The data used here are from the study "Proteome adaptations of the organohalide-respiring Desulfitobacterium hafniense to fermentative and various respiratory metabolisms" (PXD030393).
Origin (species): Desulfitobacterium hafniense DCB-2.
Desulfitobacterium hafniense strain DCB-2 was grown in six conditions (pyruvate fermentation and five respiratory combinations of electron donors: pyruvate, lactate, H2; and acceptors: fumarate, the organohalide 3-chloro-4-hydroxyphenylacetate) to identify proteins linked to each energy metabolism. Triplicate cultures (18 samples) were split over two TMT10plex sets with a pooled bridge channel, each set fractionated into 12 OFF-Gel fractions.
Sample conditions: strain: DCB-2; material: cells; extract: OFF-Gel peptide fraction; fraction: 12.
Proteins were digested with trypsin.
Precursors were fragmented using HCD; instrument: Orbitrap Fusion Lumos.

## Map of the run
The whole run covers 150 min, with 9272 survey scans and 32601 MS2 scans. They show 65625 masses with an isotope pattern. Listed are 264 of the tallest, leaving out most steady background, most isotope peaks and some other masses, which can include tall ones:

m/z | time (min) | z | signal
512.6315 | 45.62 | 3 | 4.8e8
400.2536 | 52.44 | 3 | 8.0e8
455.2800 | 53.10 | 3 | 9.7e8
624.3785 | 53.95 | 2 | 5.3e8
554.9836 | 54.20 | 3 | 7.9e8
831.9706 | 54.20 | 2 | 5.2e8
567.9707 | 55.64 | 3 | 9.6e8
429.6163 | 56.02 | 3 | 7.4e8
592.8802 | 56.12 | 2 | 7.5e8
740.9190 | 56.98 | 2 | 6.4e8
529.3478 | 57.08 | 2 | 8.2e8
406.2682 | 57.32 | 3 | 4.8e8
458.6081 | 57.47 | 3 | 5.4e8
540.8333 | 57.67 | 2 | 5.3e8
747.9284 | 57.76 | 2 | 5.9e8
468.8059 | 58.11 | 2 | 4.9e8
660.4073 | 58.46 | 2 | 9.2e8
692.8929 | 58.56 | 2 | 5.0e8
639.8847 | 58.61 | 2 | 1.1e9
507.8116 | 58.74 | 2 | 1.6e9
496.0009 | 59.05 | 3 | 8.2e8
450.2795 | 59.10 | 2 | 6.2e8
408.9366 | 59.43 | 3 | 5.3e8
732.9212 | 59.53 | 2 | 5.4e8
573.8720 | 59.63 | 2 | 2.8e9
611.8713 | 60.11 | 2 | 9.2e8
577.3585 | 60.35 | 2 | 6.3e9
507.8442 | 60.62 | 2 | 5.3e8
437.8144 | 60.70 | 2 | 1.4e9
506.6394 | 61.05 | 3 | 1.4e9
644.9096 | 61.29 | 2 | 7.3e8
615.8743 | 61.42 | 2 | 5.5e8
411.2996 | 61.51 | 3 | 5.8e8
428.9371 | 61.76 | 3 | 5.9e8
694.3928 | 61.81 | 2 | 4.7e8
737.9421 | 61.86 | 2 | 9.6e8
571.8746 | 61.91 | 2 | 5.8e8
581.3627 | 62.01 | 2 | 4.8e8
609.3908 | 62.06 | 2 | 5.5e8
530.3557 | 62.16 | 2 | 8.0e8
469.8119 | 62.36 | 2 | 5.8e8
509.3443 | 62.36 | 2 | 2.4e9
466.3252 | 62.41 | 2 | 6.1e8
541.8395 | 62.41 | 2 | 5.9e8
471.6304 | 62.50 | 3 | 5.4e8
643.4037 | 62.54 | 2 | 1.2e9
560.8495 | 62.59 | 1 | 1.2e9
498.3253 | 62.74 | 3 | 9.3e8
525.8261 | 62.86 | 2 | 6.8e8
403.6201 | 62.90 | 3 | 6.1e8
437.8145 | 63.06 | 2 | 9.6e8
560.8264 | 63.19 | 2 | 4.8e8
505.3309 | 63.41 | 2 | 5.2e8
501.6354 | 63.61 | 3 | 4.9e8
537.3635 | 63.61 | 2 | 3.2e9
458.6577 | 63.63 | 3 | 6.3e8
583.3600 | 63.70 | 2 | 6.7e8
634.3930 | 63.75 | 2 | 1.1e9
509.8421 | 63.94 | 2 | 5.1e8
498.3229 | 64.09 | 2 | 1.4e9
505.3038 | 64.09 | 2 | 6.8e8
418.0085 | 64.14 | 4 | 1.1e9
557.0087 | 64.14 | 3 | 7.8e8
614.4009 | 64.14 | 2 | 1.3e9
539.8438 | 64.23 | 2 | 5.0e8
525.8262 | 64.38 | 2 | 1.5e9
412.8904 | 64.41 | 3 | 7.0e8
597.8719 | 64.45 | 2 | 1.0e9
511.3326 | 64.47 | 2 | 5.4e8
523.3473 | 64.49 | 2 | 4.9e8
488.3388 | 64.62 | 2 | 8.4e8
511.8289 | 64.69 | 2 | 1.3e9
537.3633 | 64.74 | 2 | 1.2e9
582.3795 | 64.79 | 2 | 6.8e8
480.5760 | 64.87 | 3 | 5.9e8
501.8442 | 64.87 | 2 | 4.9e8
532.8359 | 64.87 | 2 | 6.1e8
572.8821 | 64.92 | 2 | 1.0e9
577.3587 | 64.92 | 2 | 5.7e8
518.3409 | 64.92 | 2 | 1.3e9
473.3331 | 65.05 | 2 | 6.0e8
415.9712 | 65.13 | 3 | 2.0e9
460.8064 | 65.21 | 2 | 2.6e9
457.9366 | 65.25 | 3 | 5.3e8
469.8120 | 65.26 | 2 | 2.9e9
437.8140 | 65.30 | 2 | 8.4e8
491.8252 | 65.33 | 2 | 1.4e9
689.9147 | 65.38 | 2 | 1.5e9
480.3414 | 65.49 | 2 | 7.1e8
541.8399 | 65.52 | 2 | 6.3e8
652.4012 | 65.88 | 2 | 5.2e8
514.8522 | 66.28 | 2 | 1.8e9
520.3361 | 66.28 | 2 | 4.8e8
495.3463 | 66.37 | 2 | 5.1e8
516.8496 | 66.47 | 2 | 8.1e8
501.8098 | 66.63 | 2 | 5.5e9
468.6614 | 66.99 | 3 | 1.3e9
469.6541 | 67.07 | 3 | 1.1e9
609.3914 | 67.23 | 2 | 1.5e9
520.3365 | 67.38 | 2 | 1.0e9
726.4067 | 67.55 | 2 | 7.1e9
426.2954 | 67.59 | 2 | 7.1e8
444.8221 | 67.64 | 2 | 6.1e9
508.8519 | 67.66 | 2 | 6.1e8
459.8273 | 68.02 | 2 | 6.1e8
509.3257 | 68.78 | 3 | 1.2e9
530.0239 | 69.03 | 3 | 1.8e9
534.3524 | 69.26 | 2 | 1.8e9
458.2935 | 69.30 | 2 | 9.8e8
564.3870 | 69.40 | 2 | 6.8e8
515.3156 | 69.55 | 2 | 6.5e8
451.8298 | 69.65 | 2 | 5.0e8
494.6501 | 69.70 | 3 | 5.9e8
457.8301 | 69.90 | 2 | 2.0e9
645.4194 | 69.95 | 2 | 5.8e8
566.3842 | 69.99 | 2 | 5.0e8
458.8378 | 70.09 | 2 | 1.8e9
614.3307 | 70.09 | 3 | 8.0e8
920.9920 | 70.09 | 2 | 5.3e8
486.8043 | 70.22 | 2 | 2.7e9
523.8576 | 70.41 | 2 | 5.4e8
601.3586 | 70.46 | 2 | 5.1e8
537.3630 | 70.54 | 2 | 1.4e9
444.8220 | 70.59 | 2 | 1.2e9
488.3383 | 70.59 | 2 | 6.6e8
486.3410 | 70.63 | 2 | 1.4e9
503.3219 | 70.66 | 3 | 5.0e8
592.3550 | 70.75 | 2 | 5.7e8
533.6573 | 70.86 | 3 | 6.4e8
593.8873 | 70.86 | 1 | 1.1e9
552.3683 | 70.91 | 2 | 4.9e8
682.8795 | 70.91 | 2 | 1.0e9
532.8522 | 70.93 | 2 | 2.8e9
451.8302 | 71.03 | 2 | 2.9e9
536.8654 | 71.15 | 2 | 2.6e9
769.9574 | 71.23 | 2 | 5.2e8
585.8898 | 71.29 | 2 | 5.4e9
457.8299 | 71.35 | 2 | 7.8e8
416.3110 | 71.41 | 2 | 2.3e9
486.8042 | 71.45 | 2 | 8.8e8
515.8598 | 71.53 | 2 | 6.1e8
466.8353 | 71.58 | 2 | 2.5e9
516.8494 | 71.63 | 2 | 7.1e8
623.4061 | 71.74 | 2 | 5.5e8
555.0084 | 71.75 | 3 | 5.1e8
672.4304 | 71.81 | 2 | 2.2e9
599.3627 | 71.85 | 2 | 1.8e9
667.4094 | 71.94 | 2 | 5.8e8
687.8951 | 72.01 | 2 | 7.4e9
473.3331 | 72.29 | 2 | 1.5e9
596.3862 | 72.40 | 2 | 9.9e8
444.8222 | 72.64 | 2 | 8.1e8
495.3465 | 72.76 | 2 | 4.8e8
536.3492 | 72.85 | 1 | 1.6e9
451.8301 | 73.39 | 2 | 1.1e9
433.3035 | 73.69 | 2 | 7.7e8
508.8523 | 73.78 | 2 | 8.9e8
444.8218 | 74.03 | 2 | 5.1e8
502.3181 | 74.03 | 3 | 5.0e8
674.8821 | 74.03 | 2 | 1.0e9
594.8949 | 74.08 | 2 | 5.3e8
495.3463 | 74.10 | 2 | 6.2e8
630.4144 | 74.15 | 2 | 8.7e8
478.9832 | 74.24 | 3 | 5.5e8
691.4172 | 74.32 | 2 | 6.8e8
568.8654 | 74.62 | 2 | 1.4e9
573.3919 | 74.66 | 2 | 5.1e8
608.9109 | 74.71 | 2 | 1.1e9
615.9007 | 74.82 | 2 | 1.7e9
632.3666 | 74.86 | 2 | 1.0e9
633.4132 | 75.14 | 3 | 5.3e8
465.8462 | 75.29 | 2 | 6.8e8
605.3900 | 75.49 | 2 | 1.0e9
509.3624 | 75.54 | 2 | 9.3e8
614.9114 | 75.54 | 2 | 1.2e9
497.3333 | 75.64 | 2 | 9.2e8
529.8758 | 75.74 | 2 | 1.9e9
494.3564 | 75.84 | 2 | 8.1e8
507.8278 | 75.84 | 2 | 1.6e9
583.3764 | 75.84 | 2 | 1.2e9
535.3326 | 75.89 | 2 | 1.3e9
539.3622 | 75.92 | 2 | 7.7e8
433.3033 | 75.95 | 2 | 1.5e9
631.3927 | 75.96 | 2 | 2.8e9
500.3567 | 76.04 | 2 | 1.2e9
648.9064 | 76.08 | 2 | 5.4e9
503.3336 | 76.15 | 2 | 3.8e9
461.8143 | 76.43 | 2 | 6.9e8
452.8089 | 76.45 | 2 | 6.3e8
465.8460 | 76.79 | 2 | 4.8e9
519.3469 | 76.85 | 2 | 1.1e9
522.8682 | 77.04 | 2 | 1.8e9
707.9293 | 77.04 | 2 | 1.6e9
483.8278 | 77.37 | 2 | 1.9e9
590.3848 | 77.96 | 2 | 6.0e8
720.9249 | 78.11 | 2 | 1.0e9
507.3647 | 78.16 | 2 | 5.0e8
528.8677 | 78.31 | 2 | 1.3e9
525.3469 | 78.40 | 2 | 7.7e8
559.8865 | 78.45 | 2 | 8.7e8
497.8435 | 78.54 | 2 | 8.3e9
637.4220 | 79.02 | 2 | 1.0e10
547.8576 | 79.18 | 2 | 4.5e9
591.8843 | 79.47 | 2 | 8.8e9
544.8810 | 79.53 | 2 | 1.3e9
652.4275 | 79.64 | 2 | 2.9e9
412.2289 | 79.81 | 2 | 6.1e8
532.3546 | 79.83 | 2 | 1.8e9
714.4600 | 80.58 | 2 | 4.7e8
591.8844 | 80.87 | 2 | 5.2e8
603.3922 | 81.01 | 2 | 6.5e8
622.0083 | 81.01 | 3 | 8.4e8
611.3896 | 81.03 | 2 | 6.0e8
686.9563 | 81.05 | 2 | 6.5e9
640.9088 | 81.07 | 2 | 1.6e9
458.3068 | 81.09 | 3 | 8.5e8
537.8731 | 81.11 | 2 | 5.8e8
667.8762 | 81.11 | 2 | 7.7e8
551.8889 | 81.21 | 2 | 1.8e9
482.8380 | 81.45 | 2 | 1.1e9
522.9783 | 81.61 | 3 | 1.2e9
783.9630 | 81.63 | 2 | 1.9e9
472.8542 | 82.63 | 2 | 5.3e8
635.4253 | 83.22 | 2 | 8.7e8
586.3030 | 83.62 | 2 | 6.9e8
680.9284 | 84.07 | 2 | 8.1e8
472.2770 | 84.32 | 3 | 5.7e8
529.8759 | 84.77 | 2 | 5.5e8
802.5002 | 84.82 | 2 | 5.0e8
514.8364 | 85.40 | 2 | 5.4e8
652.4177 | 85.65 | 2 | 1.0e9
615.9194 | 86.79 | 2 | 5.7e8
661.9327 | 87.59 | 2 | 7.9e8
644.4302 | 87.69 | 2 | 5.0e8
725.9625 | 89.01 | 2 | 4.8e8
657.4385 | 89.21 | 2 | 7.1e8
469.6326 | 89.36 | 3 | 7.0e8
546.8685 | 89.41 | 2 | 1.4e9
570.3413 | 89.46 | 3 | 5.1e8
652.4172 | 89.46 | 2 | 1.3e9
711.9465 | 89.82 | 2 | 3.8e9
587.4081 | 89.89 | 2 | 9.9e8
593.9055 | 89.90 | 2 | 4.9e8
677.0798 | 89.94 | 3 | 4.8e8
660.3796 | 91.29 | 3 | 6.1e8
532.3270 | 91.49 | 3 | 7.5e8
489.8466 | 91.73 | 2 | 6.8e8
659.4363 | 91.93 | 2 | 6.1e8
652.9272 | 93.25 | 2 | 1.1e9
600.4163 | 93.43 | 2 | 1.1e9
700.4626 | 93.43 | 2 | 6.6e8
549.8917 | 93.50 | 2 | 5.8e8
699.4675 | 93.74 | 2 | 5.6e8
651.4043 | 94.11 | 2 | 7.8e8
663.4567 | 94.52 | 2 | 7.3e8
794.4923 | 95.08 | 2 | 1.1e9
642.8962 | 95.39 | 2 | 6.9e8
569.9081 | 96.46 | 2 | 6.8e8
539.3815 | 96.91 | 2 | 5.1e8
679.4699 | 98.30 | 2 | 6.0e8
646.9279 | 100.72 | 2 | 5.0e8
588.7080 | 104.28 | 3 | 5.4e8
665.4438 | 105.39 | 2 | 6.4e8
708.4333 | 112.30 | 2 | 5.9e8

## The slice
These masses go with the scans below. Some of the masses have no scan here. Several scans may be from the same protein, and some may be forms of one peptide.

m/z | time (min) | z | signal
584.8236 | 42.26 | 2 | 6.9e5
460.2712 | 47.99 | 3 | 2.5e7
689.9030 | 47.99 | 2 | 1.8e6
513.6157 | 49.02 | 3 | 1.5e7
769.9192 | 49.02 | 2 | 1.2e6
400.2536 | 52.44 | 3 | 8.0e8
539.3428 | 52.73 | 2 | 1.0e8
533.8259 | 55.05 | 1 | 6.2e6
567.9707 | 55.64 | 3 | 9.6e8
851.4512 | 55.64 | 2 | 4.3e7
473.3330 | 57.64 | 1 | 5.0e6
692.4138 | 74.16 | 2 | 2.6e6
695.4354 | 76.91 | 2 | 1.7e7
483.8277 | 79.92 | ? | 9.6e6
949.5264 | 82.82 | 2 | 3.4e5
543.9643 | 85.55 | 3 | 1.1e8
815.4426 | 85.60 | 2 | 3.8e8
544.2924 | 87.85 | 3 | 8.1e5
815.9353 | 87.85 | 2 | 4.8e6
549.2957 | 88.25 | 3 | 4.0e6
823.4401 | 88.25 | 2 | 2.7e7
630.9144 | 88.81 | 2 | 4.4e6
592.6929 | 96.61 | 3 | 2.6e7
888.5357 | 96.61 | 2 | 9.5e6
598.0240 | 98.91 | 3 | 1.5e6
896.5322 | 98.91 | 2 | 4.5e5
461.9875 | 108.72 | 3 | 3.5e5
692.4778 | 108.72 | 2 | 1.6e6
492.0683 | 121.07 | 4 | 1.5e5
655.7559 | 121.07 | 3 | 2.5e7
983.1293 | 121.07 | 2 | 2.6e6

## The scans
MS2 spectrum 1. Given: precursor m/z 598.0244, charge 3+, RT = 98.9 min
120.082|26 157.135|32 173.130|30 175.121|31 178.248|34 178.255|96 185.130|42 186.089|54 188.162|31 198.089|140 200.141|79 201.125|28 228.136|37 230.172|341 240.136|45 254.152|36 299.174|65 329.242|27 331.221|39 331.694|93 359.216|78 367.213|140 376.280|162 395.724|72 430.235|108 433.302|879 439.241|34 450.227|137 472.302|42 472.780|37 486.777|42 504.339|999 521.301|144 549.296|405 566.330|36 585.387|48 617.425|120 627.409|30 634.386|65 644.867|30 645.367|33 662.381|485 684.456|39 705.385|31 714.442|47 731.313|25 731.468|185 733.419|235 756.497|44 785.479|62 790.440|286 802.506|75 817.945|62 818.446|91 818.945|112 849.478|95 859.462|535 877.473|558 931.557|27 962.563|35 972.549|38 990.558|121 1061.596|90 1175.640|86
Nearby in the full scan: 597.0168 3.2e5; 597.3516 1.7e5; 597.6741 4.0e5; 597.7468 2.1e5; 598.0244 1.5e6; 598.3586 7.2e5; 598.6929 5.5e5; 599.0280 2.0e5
Explained peaks:
376.280	y1
433.302	y2
504.339	y3
617.425	y4
731.468	y5
802.506	y6
450.227	b2
549.296	b3
662.381	b4
733.419	b5
790.440	b6
877.473	b7
990.558	b8
1061.596	b9
1175.640	b10
714.442	y5-17
785.479	y6-17
859.462	b7-18
972.549	b8-18
521.301	a3
634.386	a4
849.478	a7
962.563	a8
157.135	internal IA-28
173.130	internal SL-28
185.130	internal IA
186.089	internal AN
200.141	internal NL-28
201.125	internal SL
228.136	internal NL
299.174	internal LAN
230.172	whole tag
Call: (+229.16)-GM(+31.99)VIAGSLANLAGK(+229.16) (90%)

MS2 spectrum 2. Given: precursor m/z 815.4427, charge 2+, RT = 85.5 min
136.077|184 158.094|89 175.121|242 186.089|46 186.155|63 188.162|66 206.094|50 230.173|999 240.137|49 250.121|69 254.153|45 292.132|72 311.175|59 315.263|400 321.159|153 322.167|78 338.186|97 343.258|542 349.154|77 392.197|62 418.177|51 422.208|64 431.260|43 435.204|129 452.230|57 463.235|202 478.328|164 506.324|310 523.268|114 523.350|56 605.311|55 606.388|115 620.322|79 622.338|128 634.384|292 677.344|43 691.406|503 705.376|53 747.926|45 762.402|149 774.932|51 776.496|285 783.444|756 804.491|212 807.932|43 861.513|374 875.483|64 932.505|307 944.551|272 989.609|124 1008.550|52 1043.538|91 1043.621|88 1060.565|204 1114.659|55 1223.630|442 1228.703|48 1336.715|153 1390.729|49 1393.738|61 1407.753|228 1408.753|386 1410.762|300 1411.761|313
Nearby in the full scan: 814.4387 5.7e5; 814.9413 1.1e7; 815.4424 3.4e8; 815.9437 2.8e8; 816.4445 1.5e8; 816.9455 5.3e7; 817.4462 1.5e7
Explained peaks:
175.121	y1
338.186	y2
452.230	y3
523.268	y4
622.338	y5
343.258	b1
506.324	b2
634.384	b3
691.406	b4
804.491	b5
861.513	b6
1008.550	b7
158.094	y1-17
321.159	y2-17
435.204	y3-17
605.311	y5-17
705.376	y6-64
762.402	y7-64
875.483	y8-64
932.505	y9-64
1060.565	y10-64
1223.630	y11-64
944.551	b7-64
1043.621	b8-64
1114.659	b9-64
1228.703	b10-64
315.263	a1
478.328	a2
606.388	a3
776.496	a5
783.444	prec-64^2
349.154	internal YQG
136.077	Y immonium
230.173	whole tag
Call: (+229.16)-LYQGIGM(+15.99)VANYR (99%)

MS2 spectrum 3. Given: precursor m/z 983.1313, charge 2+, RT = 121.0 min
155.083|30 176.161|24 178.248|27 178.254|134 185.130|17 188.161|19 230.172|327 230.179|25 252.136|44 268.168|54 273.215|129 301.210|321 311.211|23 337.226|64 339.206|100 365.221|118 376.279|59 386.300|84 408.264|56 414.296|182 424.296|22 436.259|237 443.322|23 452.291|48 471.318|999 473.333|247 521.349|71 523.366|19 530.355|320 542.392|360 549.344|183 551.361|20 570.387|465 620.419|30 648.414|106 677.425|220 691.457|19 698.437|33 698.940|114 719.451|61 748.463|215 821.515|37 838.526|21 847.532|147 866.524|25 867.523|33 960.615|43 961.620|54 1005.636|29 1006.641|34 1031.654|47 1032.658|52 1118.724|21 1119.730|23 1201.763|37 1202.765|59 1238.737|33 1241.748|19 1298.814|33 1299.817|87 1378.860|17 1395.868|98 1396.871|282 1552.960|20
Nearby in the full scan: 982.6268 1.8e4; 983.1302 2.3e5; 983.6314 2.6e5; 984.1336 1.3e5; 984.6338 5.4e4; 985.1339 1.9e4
Explained peaks:
376.279	y1
473.333	y2
530.355	y3
677.425	y4
748.463	y5
847.532	y6
960.615	y7
1031.654	y8
1201.763	y10
1298.814	y11
1395.868	y12
698.437	y12^2
301.210	b1
414.296	b2
471.318	b3
570.387	b4
821.515	b7
1005.636	b9
1118.724	b10
273.215	a1
386.300	a2
443.322	a3
542.392	a4
155.083	internal PG
185.130	internal LA
252.136	internal PPG
268.168	internal PGL
339.206	internal PGLA
365.221	internal PPGL
436.259	internal PPGLA
452.291	internal PGLAI
549.344	internal PPGLAI
551.361	internal PGLAIV
230.172	whole tag
1006.641	b9 isotope
1032.658	y8 isotope
1119.730	b10 isotope
Call: (+229.16)-AIGVPPGLAIVAFGPK(+229.16) (99%)

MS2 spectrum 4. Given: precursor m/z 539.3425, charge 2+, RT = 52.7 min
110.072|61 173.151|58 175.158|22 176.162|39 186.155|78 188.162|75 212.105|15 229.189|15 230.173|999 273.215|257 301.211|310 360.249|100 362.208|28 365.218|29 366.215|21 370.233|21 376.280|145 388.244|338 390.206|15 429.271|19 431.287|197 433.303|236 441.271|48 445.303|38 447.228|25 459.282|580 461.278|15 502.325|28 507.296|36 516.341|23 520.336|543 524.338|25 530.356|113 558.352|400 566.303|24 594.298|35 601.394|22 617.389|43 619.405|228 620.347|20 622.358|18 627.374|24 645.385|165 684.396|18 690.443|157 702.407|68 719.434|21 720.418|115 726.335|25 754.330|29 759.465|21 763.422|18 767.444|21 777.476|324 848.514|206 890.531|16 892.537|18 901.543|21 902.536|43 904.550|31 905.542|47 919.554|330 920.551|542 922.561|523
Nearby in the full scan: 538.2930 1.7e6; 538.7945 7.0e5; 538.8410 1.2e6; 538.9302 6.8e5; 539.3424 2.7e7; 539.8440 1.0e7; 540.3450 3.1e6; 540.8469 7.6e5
Explained peaks:
376.280	y1
433.303	y2
520.336	y3
619.405	y4
690.443	y5
777.476	y6
301.211	b1
388.244	b2
459.282	b3
558.352	b4
645.385	b5
702.407	b6
502.325	y3-18
601.394	y4-18
759.465	y6-18
370.233	b2-18
441.271	b3-18
627.374	b5-18
684.396	b6-18
273.215	a1
360.249	a2
431.287	a3
530.356	a4
617.389	a5
230.173	whole tag
Call: (+229.16)-ASAVSGK(+229.16) (99%)

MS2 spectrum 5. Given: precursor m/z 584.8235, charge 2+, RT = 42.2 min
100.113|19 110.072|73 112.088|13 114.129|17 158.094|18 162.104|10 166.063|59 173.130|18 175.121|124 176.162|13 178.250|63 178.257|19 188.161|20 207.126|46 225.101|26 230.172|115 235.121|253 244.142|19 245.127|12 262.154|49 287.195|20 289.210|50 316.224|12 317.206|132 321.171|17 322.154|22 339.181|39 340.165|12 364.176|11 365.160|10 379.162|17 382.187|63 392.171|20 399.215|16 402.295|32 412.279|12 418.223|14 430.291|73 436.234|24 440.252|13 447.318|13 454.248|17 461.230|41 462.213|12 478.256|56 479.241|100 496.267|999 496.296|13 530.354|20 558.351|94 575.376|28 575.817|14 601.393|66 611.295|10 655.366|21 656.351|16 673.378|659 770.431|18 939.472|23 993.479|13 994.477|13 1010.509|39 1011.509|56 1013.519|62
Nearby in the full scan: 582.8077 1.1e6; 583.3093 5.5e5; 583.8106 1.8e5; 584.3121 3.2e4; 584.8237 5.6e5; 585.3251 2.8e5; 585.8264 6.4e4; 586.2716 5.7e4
Explained peaks:
175.121	y1
262.154	y2
399.215	y3
496.267	y4
611.295	y5
317.206	b1
430.291	b2
558.351	b3
673.378	b4
770.431	b5
454.248	b6^2
158.094	y1-17
244.142	y2-18
245.127	y2-17
382.187	y3-17
478.256	y4-18
479.241	y4-17
412.279	b2-18
655.366	b4-18
656.351	b4-17
289.210	a1
402.295	a2
530.354	a3
575.817	prec-18^2
207.126	internal PH-28
225.101	internal HS
235.121	internal PH
322.154	internal PHS
110.072	H immonium
112.088	R-17 immonium
230.172	whole tag
Call: (+229.16)-SLQDPHSR (99%)

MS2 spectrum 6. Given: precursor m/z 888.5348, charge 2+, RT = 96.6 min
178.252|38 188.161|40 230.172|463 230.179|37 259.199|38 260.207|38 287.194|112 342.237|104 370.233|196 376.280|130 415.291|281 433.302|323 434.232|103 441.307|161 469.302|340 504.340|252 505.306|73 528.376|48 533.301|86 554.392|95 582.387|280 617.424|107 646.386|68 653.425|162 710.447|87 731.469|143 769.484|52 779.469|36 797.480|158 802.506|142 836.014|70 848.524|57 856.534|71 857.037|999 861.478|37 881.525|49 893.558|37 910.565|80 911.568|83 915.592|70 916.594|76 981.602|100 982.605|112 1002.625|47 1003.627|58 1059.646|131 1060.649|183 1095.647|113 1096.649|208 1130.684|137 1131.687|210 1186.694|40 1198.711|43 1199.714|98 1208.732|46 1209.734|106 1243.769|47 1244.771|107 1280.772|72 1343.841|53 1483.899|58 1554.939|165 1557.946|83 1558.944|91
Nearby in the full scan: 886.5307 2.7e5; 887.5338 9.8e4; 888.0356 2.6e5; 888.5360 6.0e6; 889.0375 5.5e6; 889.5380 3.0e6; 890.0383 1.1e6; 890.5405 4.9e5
Relative to scan 1, the neutral mass is about 16.00 Da lighter. Recurring here: scan 1's y1, y2, y3, y4, y5 and y6. Shifted by that mass: that scan's b2 to 434.232, b3 to 533.301, b4 to 646.386, b7 to 861.478.
Explained peaks:
376.280	y1
433.302	y2
504.340	y3
617.424	y4
731.469	y5
802.506	y6
915.592	y7
1002.625	y8
1059.646	y9
1130.684	y10
1243.769	y11
287.194	b1
434.232	b2
533.301	b3
646.386	b4
861.478	b7
415.291	y2-18
370.233	b2-64
469.302	b3-64
582.387	b4-64
653.425	b5-64
710.447	b6-64
797.480	b7-64
910.565	b8-64
981.602	b9-64
1095.647	b10-64
1208.732	b11-64
259.199	a1
505.306	a3
856.534	prec-64^2
230.172	whole tag
911.568	b8-64 isotope
916.594	y7 isotope
982.605	b9-64 isotope
1003.627	y8 isotope
Call: (+229.16)-GM(+15.99)VIAGSLANLAGK(+229.16) (99%)

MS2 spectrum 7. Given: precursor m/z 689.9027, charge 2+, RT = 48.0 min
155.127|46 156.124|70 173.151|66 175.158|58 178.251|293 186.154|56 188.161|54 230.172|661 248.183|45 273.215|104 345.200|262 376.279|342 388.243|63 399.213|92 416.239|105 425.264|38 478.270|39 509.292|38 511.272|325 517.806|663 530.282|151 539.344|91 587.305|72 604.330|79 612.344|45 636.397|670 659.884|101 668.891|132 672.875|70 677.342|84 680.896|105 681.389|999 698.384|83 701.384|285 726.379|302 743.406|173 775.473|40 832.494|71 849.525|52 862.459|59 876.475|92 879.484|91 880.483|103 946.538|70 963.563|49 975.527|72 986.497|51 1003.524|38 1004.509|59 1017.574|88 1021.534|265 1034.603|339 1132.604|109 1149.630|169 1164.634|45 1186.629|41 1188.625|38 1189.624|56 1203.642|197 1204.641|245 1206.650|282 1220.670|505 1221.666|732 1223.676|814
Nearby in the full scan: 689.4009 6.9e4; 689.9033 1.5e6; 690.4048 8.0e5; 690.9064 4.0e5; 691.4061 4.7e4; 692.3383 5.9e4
Explained peaks:
376.279	y1
539.344	y2
636.397	y3
849.525	y5
425.264	y5^2
963.563	y6
1034.603	y7
517.806	y7^2
345.200	b1
416.239	b2
530.282	b3
587.305	b4
743.406	b5
1003.524	b7
775.473	y4-17
832.494	y5-17
946.538	y6-17
1017.574	y7-17
509.292	y7-17^2
726.379	b5-17
986.497	b7-17
388.243	a2
975.527	a7
680.896	prec-18^2
681.389	prec-17^2
399.213	internal ANGR
230.172	whole tag
Call: (+229.16)-DANGRPYK(+229.16) (99%)

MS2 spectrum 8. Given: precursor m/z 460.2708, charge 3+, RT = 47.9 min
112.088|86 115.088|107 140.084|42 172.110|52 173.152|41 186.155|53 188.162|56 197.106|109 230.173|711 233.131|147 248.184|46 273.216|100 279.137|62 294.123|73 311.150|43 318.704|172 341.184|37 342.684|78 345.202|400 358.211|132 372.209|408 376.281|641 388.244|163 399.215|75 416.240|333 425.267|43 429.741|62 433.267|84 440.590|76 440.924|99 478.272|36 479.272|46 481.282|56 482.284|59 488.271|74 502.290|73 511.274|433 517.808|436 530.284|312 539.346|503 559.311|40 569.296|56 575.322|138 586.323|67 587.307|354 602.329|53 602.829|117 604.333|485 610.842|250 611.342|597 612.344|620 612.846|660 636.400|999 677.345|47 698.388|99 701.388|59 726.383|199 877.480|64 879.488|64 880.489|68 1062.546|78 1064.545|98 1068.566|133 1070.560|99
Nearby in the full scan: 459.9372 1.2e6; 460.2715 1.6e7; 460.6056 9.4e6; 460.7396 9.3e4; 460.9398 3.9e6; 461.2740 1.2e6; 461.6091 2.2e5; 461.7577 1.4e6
Same neutral mass as scan 7, at another charge and at about the same time. Shared peaks include scan 7's b2, b3, b4, y1, y2, y3, y5^2 and y7^2.
Explained peaks:
376.281	y1
539.346	y2
636.400	y3
318.704	y3^2
425.267	y5^2
482.284	y6^2
517.808	y7^2
345.202	b1
416.240	b2
530.284	b3
587.307	b4
372.209	b5^2
569.296	b4-18
726.383	b5-17
388.244	a2
502.290	a3
559.311	a4
399.215	internal ANGR
112.088	R-17 immonium
230.173	whole tag
Call: (+229.16)-DANGRPYK(+229.16) (99%)

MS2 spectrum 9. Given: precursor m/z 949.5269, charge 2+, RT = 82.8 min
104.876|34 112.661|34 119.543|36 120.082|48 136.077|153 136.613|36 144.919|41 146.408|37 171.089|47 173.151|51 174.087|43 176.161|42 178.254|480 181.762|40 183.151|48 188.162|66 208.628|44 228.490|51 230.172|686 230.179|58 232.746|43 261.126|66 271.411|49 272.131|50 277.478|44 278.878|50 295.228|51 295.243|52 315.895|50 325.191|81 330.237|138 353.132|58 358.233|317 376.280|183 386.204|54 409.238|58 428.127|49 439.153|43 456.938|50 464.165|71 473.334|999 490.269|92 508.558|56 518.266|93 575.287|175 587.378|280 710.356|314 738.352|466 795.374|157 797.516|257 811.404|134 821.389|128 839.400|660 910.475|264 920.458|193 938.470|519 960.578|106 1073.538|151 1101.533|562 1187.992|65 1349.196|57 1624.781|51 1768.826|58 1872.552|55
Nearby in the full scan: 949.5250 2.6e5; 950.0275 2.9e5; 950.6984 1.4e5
Explained peaks:
376.280	y1
473.334	y2
587.378	y3
797.516	y5
960.578	y6
358.233	b1
518.266	b2
575.287	b3
738.352	b4
839.400	b5
938.470	b6
1101.533	b7
821.389	b5-18
920.458	b6-18
330.237	a1
490.269	a2
710.356	a4
811.404	a5
910.475	a6
1073.538	a7
261.126	internal YP
325.191	internal PIN
136.077	Y immonium
230.172	whole tag
Call: (+229.16)-QC(+57.02)GYTVYPINPK(+229.16) (99%)

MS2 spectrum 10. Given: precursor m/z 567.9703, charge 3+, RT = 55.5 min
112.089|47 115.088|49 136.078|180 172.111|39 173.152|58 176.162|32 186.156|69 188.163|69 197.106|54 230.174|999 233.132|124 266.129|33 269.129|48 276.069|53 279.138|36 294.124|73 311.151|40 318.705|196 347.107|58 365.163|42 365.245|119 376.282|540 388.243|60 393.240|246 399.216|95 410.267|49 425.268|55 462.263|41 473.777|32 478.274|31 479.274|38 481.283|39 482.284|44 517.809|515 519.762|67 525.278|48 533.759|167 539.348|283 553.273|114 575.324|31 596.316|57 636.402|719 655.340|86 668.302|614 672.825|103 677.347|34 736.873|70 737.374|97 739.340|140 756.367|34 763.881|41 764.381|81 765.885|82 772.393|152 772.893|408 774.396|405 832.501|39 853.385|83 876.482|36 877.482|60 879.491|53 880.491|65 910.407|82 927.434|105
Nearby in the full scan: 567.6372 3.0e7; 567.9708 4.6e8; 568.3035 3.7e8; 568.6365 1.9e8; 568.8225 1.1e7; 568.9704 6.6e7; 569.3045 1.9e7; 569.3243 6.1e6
Relative to scan 7, the neutral mass is about 323.10 Da heavier. The peaks in common include scan 7's y1, y2, y3, y5^2 and y7^2. Shifted by that mass: scan 7's b1 to 668.302 (b3 here), b2 to 739.340 (b4 here), b3 to 853.385 (b5 here), b4 to 910.407 (b6 here).
Explained peaks:
376.282	y1
539.348	y2
636.402	y3
318.705	y3^2
425.268	y5^2
517.809	y7^2
575.324	y8^2
655.340	y9^2
393.240	b1
553.273	b2
668.302	b3
739.340	b4
853.385	b5
910.407	b6
533.759	b7^2
388.243	y4-17^2
832.501	y5-17
473.777	y6-17^2
365.245	a1
525.278	a2
276.069	internal C(+57.02)D
347.107	internal C(+57.02)DA
399.216	internal ANGR
112.089	R-17 immonium
136.078	Y immonium
230.174	whole tag
Call: (+229.16)-YC(+57.02)DANGRPYK(+229.16) (99%)

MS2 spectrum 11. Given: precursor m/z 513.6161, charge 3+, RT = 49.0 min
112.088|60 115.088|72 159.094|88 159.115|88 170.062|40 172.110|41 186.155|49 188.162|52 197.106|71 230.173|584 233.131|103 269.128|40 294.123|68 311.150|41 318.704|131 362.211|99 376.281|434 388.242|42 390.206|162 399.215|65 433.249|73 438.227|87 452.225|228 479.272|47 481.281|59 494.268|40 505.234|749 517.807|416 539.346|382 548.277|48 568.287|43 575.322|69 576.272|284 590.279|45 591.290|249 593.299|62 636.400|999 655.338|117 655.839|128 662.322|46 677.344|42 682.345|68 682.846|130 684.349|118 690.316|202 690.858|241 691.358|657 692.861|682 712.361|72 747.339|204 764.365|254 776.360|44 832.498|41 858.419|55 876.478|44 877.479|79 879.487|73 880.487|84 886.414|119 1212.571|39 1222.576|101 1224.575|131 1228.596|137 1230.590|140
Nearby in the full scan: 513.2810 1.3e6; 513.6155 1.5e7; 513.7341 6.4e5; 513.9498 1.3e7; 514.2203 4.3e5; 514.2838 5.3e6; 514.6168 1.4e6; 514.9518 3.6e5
Compared with scan 7, this peptide measures about 160.04 Da heavier. Shared peaks include that scan's y1, y2, y3 and y7^2. Shifted by that mass: scan 7's b1 to 505.234 (b2 here), b2 to 576.272 (b3 here), b3 to 690.316 (b4 here), b4 to 747.339 (b5 here).
Explained peaks:
376.281	y1
539.346	y2
636.400	y3
318.704	y3^2
517.807	y7^2
575.322	y8^2
390.206	b1
505.234	b2
576.272	b3
690.316	b4
747.339	b5
452.225	b6^2
388.242	y4-17^2
832.498	y5-17
886.414	b6-17
362.211	a1
548.277	a3
662.322	a4
399.215	internal ANGR
112.088	R-17 immonium
230.173	whole tag
Call: (+229.16)-C(+57.02)DANGRPYK(+229.16) (99%)

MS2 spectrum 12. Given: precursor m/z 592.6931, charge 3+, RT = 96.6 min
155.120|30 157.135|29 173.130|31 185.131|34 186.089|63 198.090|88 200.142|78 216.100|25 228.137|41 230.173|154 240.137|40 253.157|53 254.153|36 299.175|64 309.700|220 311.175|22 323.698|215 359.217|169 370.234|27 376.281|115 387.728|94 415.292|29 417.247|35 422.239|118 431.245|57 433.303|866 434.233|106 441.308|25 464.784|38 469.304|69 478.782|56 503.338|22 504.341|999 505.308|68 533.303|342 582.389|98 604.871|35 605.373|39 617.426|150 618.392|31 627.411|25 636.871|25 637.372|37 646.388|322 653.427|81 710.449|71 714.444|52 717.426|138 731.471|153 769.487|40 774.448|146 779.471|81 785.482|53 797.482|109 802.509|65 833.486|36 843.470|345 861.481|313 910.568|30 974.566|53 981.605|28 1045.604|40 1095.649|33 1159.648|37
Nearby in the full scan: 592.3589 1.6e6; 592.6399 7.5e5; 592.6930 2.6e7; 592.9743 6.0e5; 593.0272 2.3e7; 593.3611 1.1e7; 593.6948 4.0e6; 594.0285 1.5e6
Same neutral mass as scan 6, in a different charge state and at about the same time. Shared peaks include that scan's b4, b7, y1, y2, y3, y4, y5 and y6.
Explained peaks:
376.281	y1
433.303	y2
504.341	y3
617.426	y4
731.471	y5
802.509	y6
434.233	b2
533.303	b3
646.388	b4
717.426	b5
774.448	b6
861.481	b7
974.566	b8
1045.604	b9
1159.648	b10
415.292	y2-18
714.444	y5-17
785.482	y6-17
370.234	b2-64
469.304	b3-64
582.389	b4-64
653.427	b5-64
710.449	b6-64
797.482	b7-64
843.470	b7-18
910.568	b8-64
981.605	b9-64
1095.649	b10-64
505.308	a3
618.392	a4
833.486	a7
157.135	internal IA-28
185.131	internal IA
186.089	internal AN
198.090	internal AGS-18
200.142	internal NL-28
216.100	internal AGS
228.137	internal NL
299.175	internal LAN
230.173	whole tag
Call: (+229.16)-GM(+15.99)VIAGSLANLAGK(+229.16) (99%)

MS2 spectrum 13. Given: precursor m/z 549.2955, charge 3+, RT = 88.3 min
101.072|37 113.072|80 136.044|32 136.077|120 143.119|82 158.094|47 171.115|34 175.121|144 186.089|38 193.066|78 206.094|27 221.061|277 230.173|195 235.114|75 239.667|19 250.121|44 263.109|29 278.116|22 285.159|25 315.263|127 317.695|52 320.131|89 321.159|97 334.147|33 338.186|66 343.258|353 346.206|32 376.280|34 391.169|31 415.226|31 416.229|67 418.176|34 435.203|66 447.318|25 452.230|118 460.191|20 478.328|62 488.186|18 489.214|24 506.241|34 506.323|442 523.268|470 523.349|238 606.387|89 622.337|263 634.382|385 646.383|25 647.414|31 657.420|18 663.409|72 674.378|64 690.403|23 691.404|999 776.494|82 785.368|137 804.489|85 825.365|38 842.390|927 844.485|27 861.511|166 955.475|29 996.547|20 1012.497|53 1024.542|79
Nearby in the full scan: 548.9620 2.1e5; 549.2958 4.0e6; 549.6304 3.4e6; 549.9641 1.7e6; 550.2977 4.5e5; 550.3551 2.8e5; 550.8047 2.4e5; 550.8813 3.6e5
Against scan 2, the neutral mass is about 15.99 Da heavier. Recurring here: scan 2's b4, b5, b6, y1, y2, y3, y4 and y5. Moved by the same mass: scan 2's b7 to 1024.542.
Explained peaks:
175.121	y1
338.186	y2
452.230	y3
523.268	y4
622.337	y5
785.368	y6
842.390	y7
955.475	y8
1012.497	y9
343.258	b1
506.323	b2
634.382	b3
691.404	b4
804.489	b5
861.511	b6
1024.542	b7
158.094	y1-17
321.159	y2-17
435.203	y3-17
506.241	y4-17
825.365	y7-17
674.378	b4-17
844.485	b6-17
315.263	a1
478.328	a2
606.387	a3
663.409	a4
776.494	a5
996.547	a7
143.119	internal GI-28
171.115	internal GI
186.089	internal QG
193.066	internal GM(+31.99)-28
221.061	internal GM(+31.99)
235.114	internal M(+31.99)V-28
250.121	internal NY-28
263.109	internal M(+31.99)V
278.116	internal NY
285.159	internal VAN
320.131	internal GM(+31.99)V
334.147	internal IGM(+31.99)
391.169	internal GIGM(+31.99)
101.072	Q immonium
136.077	Y immonium
230.173	whole tag
Call: (+229.16)-LYQGIGM(+31.99)VANYR (90%)

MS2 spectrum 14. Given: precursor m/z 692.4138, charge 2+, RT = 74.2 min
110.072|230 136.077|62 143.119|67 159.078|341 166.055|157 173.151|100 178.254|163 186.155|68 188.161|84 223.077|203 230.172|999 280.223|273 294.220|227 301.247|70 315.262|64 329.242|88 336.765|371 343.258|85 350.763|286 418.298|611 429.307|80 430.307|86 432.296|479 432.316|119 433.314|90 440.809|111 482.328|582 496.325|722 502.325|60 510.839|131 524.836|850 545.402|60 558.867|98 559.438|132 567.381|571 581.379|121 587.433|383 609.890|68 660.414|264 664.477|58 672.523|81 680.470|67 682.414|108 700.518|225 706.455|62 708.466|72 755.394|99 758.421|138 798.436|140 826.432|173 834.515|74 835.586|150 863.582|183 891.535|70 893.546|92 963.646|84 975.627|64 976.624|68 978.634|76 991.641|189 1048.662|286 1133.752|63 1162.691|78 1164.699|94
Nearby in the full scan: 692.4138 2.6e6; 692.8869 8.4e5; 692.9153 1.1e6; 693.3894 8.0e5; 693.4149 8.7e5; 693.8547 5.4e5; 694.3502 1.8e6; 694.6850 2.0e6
Explained peaks:
166.055	y1
223.077	y2
587.433	b1
700.518	b2
863.582	b3
991.641	b4
496.325	b4^2
1048.662	b5
524.836	b5^2
581.379	b6^2
609.890	b7^2
159.078	y2-64
559.438	a1
672.523	a2
835.586	a3
963.646	a4
660.414	prec-64^2
136.077	Y immonium
230.172	whole tag
Call: (+229.16)-K(+229.16)LYQGIGM(+15.99) (99%)

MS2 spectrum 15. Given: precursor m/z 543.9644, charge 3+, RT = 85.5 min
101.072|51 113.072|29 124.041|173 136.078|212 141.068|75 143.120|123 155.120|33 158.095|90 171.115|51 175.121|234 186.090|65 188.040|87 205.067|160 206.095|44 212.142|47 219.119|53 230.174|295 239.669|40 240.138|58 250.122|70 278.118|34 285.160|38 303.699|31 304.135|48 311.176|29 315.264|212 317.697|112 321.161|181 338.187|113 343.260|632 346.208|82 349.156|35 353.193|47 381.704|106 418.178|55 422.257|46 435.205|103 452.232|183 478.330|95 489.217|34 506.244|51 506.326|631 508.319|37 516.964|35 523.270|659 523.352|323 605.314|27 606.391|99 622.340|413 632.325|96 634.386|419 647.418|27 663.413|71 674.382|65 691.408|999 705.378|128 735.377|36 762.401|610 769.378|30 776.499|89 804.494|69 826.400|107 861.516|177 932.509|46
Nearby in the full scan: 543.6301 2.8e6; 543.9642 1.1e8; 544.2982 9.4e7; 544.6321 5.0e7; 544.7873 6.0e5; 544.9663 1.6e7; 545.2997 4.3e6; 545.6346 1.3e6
The same neutral mass as scan 2, in a different charge state and at about the same time. The peaks in common include that scan's b4, b5, b6, y1, y2, y3, y4 and y5.
Explained peaks:
175.121	y1
338.187	y2
452.232	y3
523.270	y4
622.340	y5
769.378	y6
826.400	y7
343.260	b1
506.326	b2
634.386	b3
691.408	b4
804.494	b5
861.516	b6
158.095	y1-17
321.161	y2-17
435.205	y3-17
506.244	y4-17
605.314	y5-17
705.378	y6-64
762.401	y7-64
932.509	y9-64
674.382	b4-17
315.264	a1
478.330	a2
606.391	a3
663.413	a4
776.499	a5
143.120	internal GI-28
171.115	internal GI
186.090	internal QG
205.067	internal GM(+15.99)
250.122	internal NY-28
278.118	internal NY
285.160	internal VAN
304.135	internal GM(+15.99)V
349.156	internal YQG
101.072	Q immonium
136.078	Y immonium
230.174	whole tag
Call: (+229.16)-LYQGIGM(+15.99)VANYR (99%)

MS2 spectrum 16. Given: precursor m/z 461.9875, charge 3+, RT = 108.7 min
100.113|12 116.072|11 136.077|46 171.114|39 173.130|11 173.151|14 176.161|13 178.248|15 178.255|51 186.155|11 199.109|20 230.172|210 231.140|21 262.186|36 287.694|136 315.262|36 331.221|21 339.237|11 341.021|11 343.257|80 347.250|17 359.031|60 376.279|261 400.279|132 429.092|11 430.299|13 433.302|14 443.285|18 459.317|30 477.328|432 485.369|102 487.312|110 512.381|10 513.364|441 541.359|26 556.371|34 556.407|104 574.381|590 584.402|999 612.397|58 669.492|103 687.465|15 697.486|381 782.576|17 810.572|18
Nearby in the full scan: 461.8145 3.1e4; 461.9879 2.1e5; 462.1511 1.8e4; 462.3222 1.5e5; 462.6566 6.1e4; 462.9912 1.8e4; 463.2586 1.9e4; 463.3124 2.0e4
Explained peaks:
376.279	y1
477.328	y2
574.381	y3
287.694	y3^2
687.465	y4
343.257	b1
400.279	b2
513.364	b3
584.402	b4
697.486	b5
810.572	b6
459.317	y2-18
556.371	y3-18
315.262	a1
485.369	a3
556.407	a4
669.492	a5
782.576	a6
171.114	internal GL
199.109	internal PT
230.172	whole tag
Call: (+229.16)-LGLALLPTK(+229.16) (99%)

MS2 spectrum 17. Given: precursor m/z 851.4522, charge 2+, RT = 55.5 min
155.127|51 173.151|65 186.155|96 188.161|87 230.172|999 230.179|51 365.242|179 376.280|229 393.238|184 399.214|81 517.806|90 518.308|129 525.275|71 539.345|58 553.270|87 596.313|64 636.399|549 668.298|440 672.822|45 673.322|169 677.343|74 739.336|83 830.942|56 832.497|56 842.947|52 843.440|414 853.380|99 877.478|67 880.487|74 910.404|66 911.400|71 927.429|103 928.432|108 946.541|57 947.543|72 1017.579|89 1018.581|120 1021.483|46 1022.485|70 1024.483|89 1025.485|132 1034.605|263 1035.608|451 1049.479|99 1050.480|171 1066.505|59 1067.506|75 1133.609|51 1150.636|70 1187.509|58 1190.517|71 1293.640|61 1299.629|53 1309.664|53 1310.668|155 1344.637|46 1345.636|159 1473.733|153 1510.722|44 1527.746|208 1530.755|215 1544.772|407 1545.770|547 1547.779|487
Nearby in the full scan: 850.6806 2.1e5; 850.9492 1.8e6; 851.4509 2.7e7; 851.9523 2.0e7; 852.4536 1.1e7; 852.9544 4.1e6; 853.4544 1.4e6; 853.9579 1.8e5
Same neutral mass as scan 10, in a different charge state and at about the same time. Shared peaks include scan 10's b3, b4, b5, b6, y1, y2, y3 and y7^2.
Explained peaks:
376.280	y1
539.345	y2
636.399	y3
1034.605	y7
517.806	y7^2
1309.664	y9
393.238	b1
553.270	b2
668.298	b3
739.336	b4
853.380	b5
910.404	b6
1066.505	b7
832.497	y5-17
946.541	y6-17
1017.579	y7-17
1049.479	b7-17
365.242	a1
525.275	a2
842.947	prec-17^2
399.214	internal ANGR
230.172	whole tag
911.400	b6 isotope
1067.506	b7 isotope
Call: (+229.16)-YC(+57.02)DANGRPYK(+229.16) (99%)

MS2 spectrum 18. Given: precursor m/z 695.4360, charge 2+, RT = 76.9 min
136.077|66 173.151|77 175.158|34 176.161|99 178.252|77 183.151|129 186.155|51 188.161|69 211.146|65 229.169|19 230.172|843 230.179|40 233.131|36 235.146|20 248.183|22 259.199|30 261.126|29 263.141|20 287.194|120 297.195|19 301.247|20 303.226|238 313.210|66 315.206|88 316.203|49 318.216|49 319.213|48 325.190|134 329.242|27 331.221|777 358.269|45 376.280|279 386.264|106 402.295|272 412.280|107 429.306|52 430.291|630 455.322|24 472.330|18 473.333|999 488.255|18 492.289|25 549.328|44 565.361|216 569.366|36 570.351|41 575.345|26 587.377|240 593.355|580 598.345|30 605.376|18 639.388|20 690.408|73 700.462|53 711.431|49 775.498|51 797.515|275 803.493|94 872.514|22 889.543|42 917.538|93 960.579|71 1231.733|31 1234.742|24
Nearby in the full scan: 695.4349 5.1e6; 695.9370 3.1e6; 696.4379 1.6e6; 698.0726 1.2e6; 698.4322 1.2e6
Against scan 9, this peptide measures about 508.18 Da lighter. The peaks in common include scan 9's y1, y2, y3, y5 and y6. Shifted by that mass: that scan's b5 to 331.221 (b1 here), b6 to 430.291 (b2 here), b7 to 593.355 (b3 here).
Explained peaks:
376.280	y1
473.333	y2
587.377	y3
700.462	y4
797.515	y5
960.579	y6
331.221	b1
430.291	b2
593.355	b3
690.408	b4
803.493	b5
917.538	b6
358.269	y1-18
455.322	y2-18
569.366	y3-18
570.351	y3-17
412.280	b2-18
575.345	b3-18
303.226	a1
402.295	a2
565.361	a3
775.498	a5
889.543	a6
183.151	internal PI-28
211.146	internal PI
233.131	internal YP-28
235.146	internal VY-28
261.126	internal YP
263.141	internal VY
325.190	internal PIN
488.255	internal YPIN
136.077	Y immonium
230.172	whole tag
Call: (+229.16)-TVYPINPK(+229.16) (99%)

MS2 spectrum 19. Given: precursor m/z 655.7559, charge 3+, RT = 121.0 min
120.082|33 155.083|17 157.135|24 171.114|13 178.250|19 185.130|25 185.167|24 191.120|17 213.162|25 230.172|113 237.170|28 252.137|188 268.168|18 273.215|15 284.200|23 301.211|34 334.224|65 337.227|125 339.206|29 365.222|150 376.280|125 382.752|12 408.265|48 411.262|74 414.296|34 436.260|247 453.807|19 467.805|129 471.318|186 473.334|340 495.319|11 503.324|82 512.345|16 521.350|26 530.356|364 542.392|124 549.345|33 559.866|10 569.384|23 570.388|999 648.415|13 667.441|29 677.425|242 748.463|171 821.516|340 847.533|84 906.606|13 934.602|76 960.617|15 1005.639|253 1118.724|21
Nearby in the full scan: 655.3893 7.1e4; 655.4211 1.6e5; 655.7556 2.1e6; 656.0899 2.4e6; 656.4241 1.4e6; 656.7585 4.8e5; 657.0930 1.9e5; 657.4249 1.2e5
Same neutral mass as scan 3, at another charge and at about the same time. Shared peaks include that scan's b10, y1, y2, y3, y4, y5, y6 and y7.
Explained peaks:
376.280	y1
473.334	y2
237.170	y2^2
530.356	y3
677.425	y4
748.463	y5
847.533	y6
960.617	y7
301.211	b1
414.296	b2
471.318	b3
570.388	b4
667.441	b5
821.516	b7
934.602	b8
1005.639	b9
1118.724	b10
512.345	y3-18
273.215	a1
542.392	a4
906.606	a8
155.083	internal PG
157.135	internal LA-28
171.114	internal IG
185.130	internal LA
185.167	internal IV-28
213.162	internal IV
252.137	internal PPG
268.168	internal PGL
284.200	internal AIV
339.206	internal PGLA
365.222	internal PPGL
436.260	internal PPGLA
549.345	internal PPGLAI
120.082	F immonium
230.172	whole tag
Call: (+229.16)-AIGVPPGLAIVAFGPK(+229.16) (99%)

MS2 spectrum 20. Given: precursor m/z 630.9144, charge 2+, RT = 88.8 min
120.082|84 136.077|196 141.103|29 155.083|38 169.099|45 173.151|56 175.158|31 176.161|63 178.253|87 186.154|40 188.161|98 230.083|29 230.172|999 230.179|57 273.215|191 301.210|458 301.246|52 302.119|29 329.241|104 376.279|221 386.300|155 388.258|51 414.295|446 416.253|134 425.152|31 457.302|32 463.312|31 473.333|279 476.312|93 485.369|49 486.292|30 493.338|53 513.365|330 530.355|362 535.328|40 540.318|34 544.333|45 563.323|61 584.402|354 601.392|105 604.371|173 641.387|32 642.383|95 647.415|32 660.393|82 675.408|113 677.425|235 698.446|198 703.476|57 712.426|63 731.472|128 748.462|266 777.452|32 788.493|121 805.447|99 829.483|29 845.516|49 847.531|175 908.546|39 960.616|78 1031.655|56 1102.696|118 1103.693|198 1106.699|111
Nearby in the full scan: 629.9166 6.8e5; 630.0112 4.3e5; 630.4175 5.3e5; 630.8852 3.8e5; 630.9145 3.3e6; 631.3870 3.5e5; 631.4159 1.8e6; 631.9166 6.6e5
Relative to scan 19, this peptide measures about 704.43 Da lighter. Shared peaks include scan 19's b2, y1, y2, y3, y4, y5, y6 and y7.
Explained peaks:
376.279	y1
473.333	y2
530.355	y3
677.425	y4
748.462	y5
847.531	y6
960.616	y7
301.210	b1
414.295	b2
513.365	b3
584.402	b4
731.472	b5
788.493	b6
660.393	y4-17
273.215	a1
386.300	a2
485.369	a3
703.476	a5
155.083	internal GP
120.082	F immonium
230.172	whole tag
Call: (+229.16)-AIVAFGPK(+229.16) (99%)

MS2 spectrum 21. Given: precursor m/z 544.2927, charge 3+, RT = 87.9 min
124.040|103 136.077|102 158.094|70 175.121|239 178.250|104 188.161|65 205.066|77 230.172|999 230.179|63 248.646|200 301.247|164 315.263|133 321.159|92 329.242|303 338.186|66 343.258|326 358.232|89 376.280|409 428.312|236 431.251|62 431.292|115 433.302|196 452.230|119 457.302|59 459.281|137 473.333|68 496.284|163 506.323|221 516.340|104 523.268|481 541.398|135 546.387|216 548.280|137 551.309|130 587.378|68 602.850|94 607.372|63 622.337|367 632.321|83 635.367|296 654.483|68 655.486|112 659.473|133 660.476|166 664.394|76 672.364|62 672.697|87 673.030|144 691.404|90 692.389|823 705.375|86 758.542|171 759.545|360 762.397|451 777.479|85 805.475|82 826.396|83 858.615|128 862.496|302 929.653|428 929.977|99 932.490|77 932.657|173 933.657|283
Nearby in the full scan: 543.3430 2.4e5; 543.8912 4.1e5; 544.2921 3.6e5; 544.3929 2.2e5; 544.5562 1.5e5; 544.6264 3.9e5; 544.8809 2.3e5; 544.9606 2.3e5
Compared with scan 15, the neutral mass is about 0.98 Da heavier. The peaks in common include that scan's b1, b2, y1, y2, y3, y4, y5 and y7. Shifted by that mass: that scan's b3 to 635.367, b4 to 692.389, b5 to 805.475, b6 to 862.496.
Explained peaks:
175.121	y1
338.186	y2
452.230	y3
523.268	y4
622.337	y5
826.396	y7
343.258	b1
506.323	b2
635.367	b3
692.389	b4
805.475	b5
862.496	b6
158.094	y1-17
321.159	y2-17
705.375	y6-64
762.397	y7-64
315.263	a1
607.372	a3
664.394	a4
777.479	a5
136.077	Y immonium
230.172	whole tag
Call: (+229.16)-LYQ(+0.98)GIGM(+15.99)VANYR (99%)

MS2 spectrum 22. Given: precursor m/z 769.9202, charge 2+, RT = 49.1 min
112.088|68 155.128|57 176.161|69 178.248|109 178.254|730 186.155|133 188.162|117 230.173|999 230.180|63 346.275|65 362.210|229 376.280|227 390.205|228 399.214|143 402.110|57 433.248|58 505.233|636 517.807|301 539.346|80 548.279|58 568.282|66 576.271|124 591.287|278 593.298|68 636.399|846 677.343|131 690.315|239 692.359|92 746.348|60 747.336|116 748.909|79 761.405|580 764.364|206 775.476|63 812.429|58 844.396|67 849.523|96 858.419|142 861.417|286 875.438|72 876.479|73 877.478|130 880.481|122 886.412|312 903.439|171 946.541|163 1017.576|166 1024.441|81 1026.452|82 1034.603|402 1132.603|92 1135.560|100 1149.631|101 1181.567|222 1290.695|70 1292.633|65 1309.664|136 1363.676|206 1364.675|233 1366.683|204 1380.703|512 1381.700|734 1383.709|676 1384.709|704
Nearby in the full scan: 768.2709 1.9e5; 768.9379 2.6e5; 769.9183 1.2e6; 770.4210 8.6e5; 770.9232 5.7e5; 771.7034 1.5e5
Same neutral mass as scan 11, at another charge and at about the same time. The peaks in common include scan 11's b2, b3, b4, b5, y1, y2, y3 and y7^2.
Explained peaks:
376.280	y1
539.346	y2
636.399	y3
849.523	y5
1034.603	y7
517.807	y7^2
1149.631	y8
390.205	b1
505.233	b2
576.271	b3
690.315	b4
747.336	b5
903.439	b6
775.476	y4-17
946.541	y6-17
1017.576	y7-17
1132.603	y8-17
886.412	b6-17
362.210	a1
548.279	a3
761.405	prec-17^2
399.214	internal ANGR
112.088	R-17 immonium
230.173	whole tag
Call: (+229.16)-C(+57.02)DANGRPYK(+229.16) (99%)

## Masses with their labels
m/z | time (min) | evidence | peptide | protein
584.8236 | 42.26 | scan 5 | (+229.16)-SLQDPHSR | Peptidoglycan-binding LysM (B8FSR2)
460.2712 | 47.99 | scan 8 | (+229.16)-DANGRPYK(+229.16) | Peptidoglycan-binding LysM (B8FSR2)
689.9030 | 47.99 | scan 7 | (+229.16)-DANGRPYK(+229.16) | Peptidoglycan-binding LysM (B8FSR2)
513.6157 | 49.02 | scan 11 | (+229.16)-C(+57.02)DANGRPYK(+229.16) | Peptidoglycan-binding LysM (B8FSR2)
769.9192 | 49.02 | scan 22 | (+229.16)-C(+57.02)DANGRPYK(+229.16) | Peptidoglycan-binding LysM (B8FSR2)
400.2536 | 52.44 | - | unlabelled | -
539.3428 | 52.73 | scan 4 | (+229.16)-ASAVSGK(+229.16) | Peptidoglycan-binding LysM (B8FSR2)
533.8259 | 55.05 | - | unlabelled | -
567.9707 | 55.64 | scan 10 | (+229.16)-YC(+57.02)DANGRPYK(+229.16) | Peptidoglycan-binding LysM (B8FSR2)
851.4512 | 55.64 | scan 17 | (+229.16)-YC(+57.02)DANGRPYK(+229.16) | Peptidoglycan-binding LysM (B8FSR2)
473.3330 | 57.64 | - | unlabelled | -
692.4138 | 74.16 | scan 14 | (+229.16)-K(+229.16)LYQGIGM(+15.99) | Peptidoglycan-binding LysM (B8FSR2)
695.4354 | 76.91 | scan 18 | (+229.16)-TVYPINPK(+229.16) | CoA-binding domain protein (B8FVB8)
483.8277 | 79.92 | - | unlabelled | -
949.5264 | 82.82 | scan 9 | (+229.16)-QC(+57.02)GYTVYPINPK(+229.16) | CoA-binding domain protein (B8FVB8)
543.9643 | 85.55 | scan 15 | (+229.16)-LYQGIGM(+15.99)VANYR | Peptidoglycan-binding LysM (B8FSR2)
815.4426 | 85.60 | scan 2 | (+229.16)-LYQGIGM(+15.99)VANYR | Peptidoglycan-binding LysM (B8FSR2)
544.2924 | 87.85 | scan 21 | (+229.16)-LYQ(+0.98)GIGM(+15.99)VANYR | Peptidoglycan-binding LysM (B8FSR2)
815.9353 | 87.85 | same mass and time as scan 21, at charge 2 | (+229.16)-LYQ(+0.98)GIGM(+15.99)VANYR | Peptidoglycan-binding LysM (B8FSR2)
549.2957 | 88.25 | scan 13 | (+229.16)-LYQGIGM(+31.99)VANYR | Peptidoglycan-binding LysM (B8FSR2)
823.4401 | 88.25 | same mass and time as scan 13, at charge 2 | (+229.16)-LYQGIGM(+31.99)VANYR | Peptidoglycan-binding LysM (B8FSR2)
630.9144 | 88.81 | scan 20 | (+229.16)-AIVAFGPK(+229.16) | Alanine--glyoxylate transaminase (B8G0A9)
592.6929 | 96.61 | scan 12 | (+229.16)-GM(+15.99)VIAGSLANLAGK(+229.16) | Alanine--glyoxylate transaminase (B8G0A9)
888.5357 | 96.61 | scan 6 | (+229.16)-GM(+15.99)VIAGSLANLAGK(+229.16) | Alanine--glyoxylate transaminase (B8G0A9)
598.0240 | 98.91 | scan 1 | (+229.16)-GM(+31.99)VIAGSLANLAGK(+229.16) | Alanine--glyoxylate transaminase (B8G0A9)
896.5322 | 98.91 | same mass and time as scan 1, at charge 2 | (+229.16)-GM(+31.99)VIAGSLANLAGK(+229.16) | Alanine--glyoxylate transaminase (B8G0A9)
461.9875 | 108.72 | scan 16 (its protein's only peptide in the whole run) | (+229.16)-LGLALLPTK(+229.16) | Transcriptional regulator, LysR family (B8FY74) (rests on one peptide)
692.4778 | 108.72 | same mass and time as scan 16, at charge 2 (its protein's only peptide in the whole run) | (+229.16)-LGLALLPTK(+229.16) | Transcriptional regulator, LysR family (B8FY74) (rests on one peptide)
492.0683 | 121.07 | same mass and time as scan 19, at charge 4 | (+229.16)-AIGVPPGLAIVAFGPK(+229.16) | Alanine--glyoxylate transaminase (B8G0A9)
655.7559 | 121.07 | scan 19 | (+229.16)-AIGVPPGLAIVAFGPK(+229.16) | Alanine--glyoxylate transaminase (B8G0A9)
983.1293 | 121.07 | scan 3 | (+229.16)-AIGVPPGLAIVAFGPK(+229.16) | Alanine--glyoxylate transaminase (B8G0A9)

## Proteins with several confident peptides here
- Scans 1, 3, 6, 12, 19 and 20: 3 peptides of Alanine--glyoxylate transaminase (Dhaf_4850, B8G0A9). These scans cover residues 197-212 and 325-338 of its 390 residues.
- Scans 2, 4, 5, 7, 8, 10, 11, 13, 14, 15, 17, 21 and 22: 7 peptides of Peptidoglycan-binding LysM (Dhaf_2242, B8FSR2). These scans cover residues 140-152, 232-238, 266-275 and 311-318 of its 334 residues.
- Scans 9 and 18: 2 peptides of CoA-binding domain protein (Dhaf_2600, B8FVB8). These scans cover residues 36-47 of its 130 residues.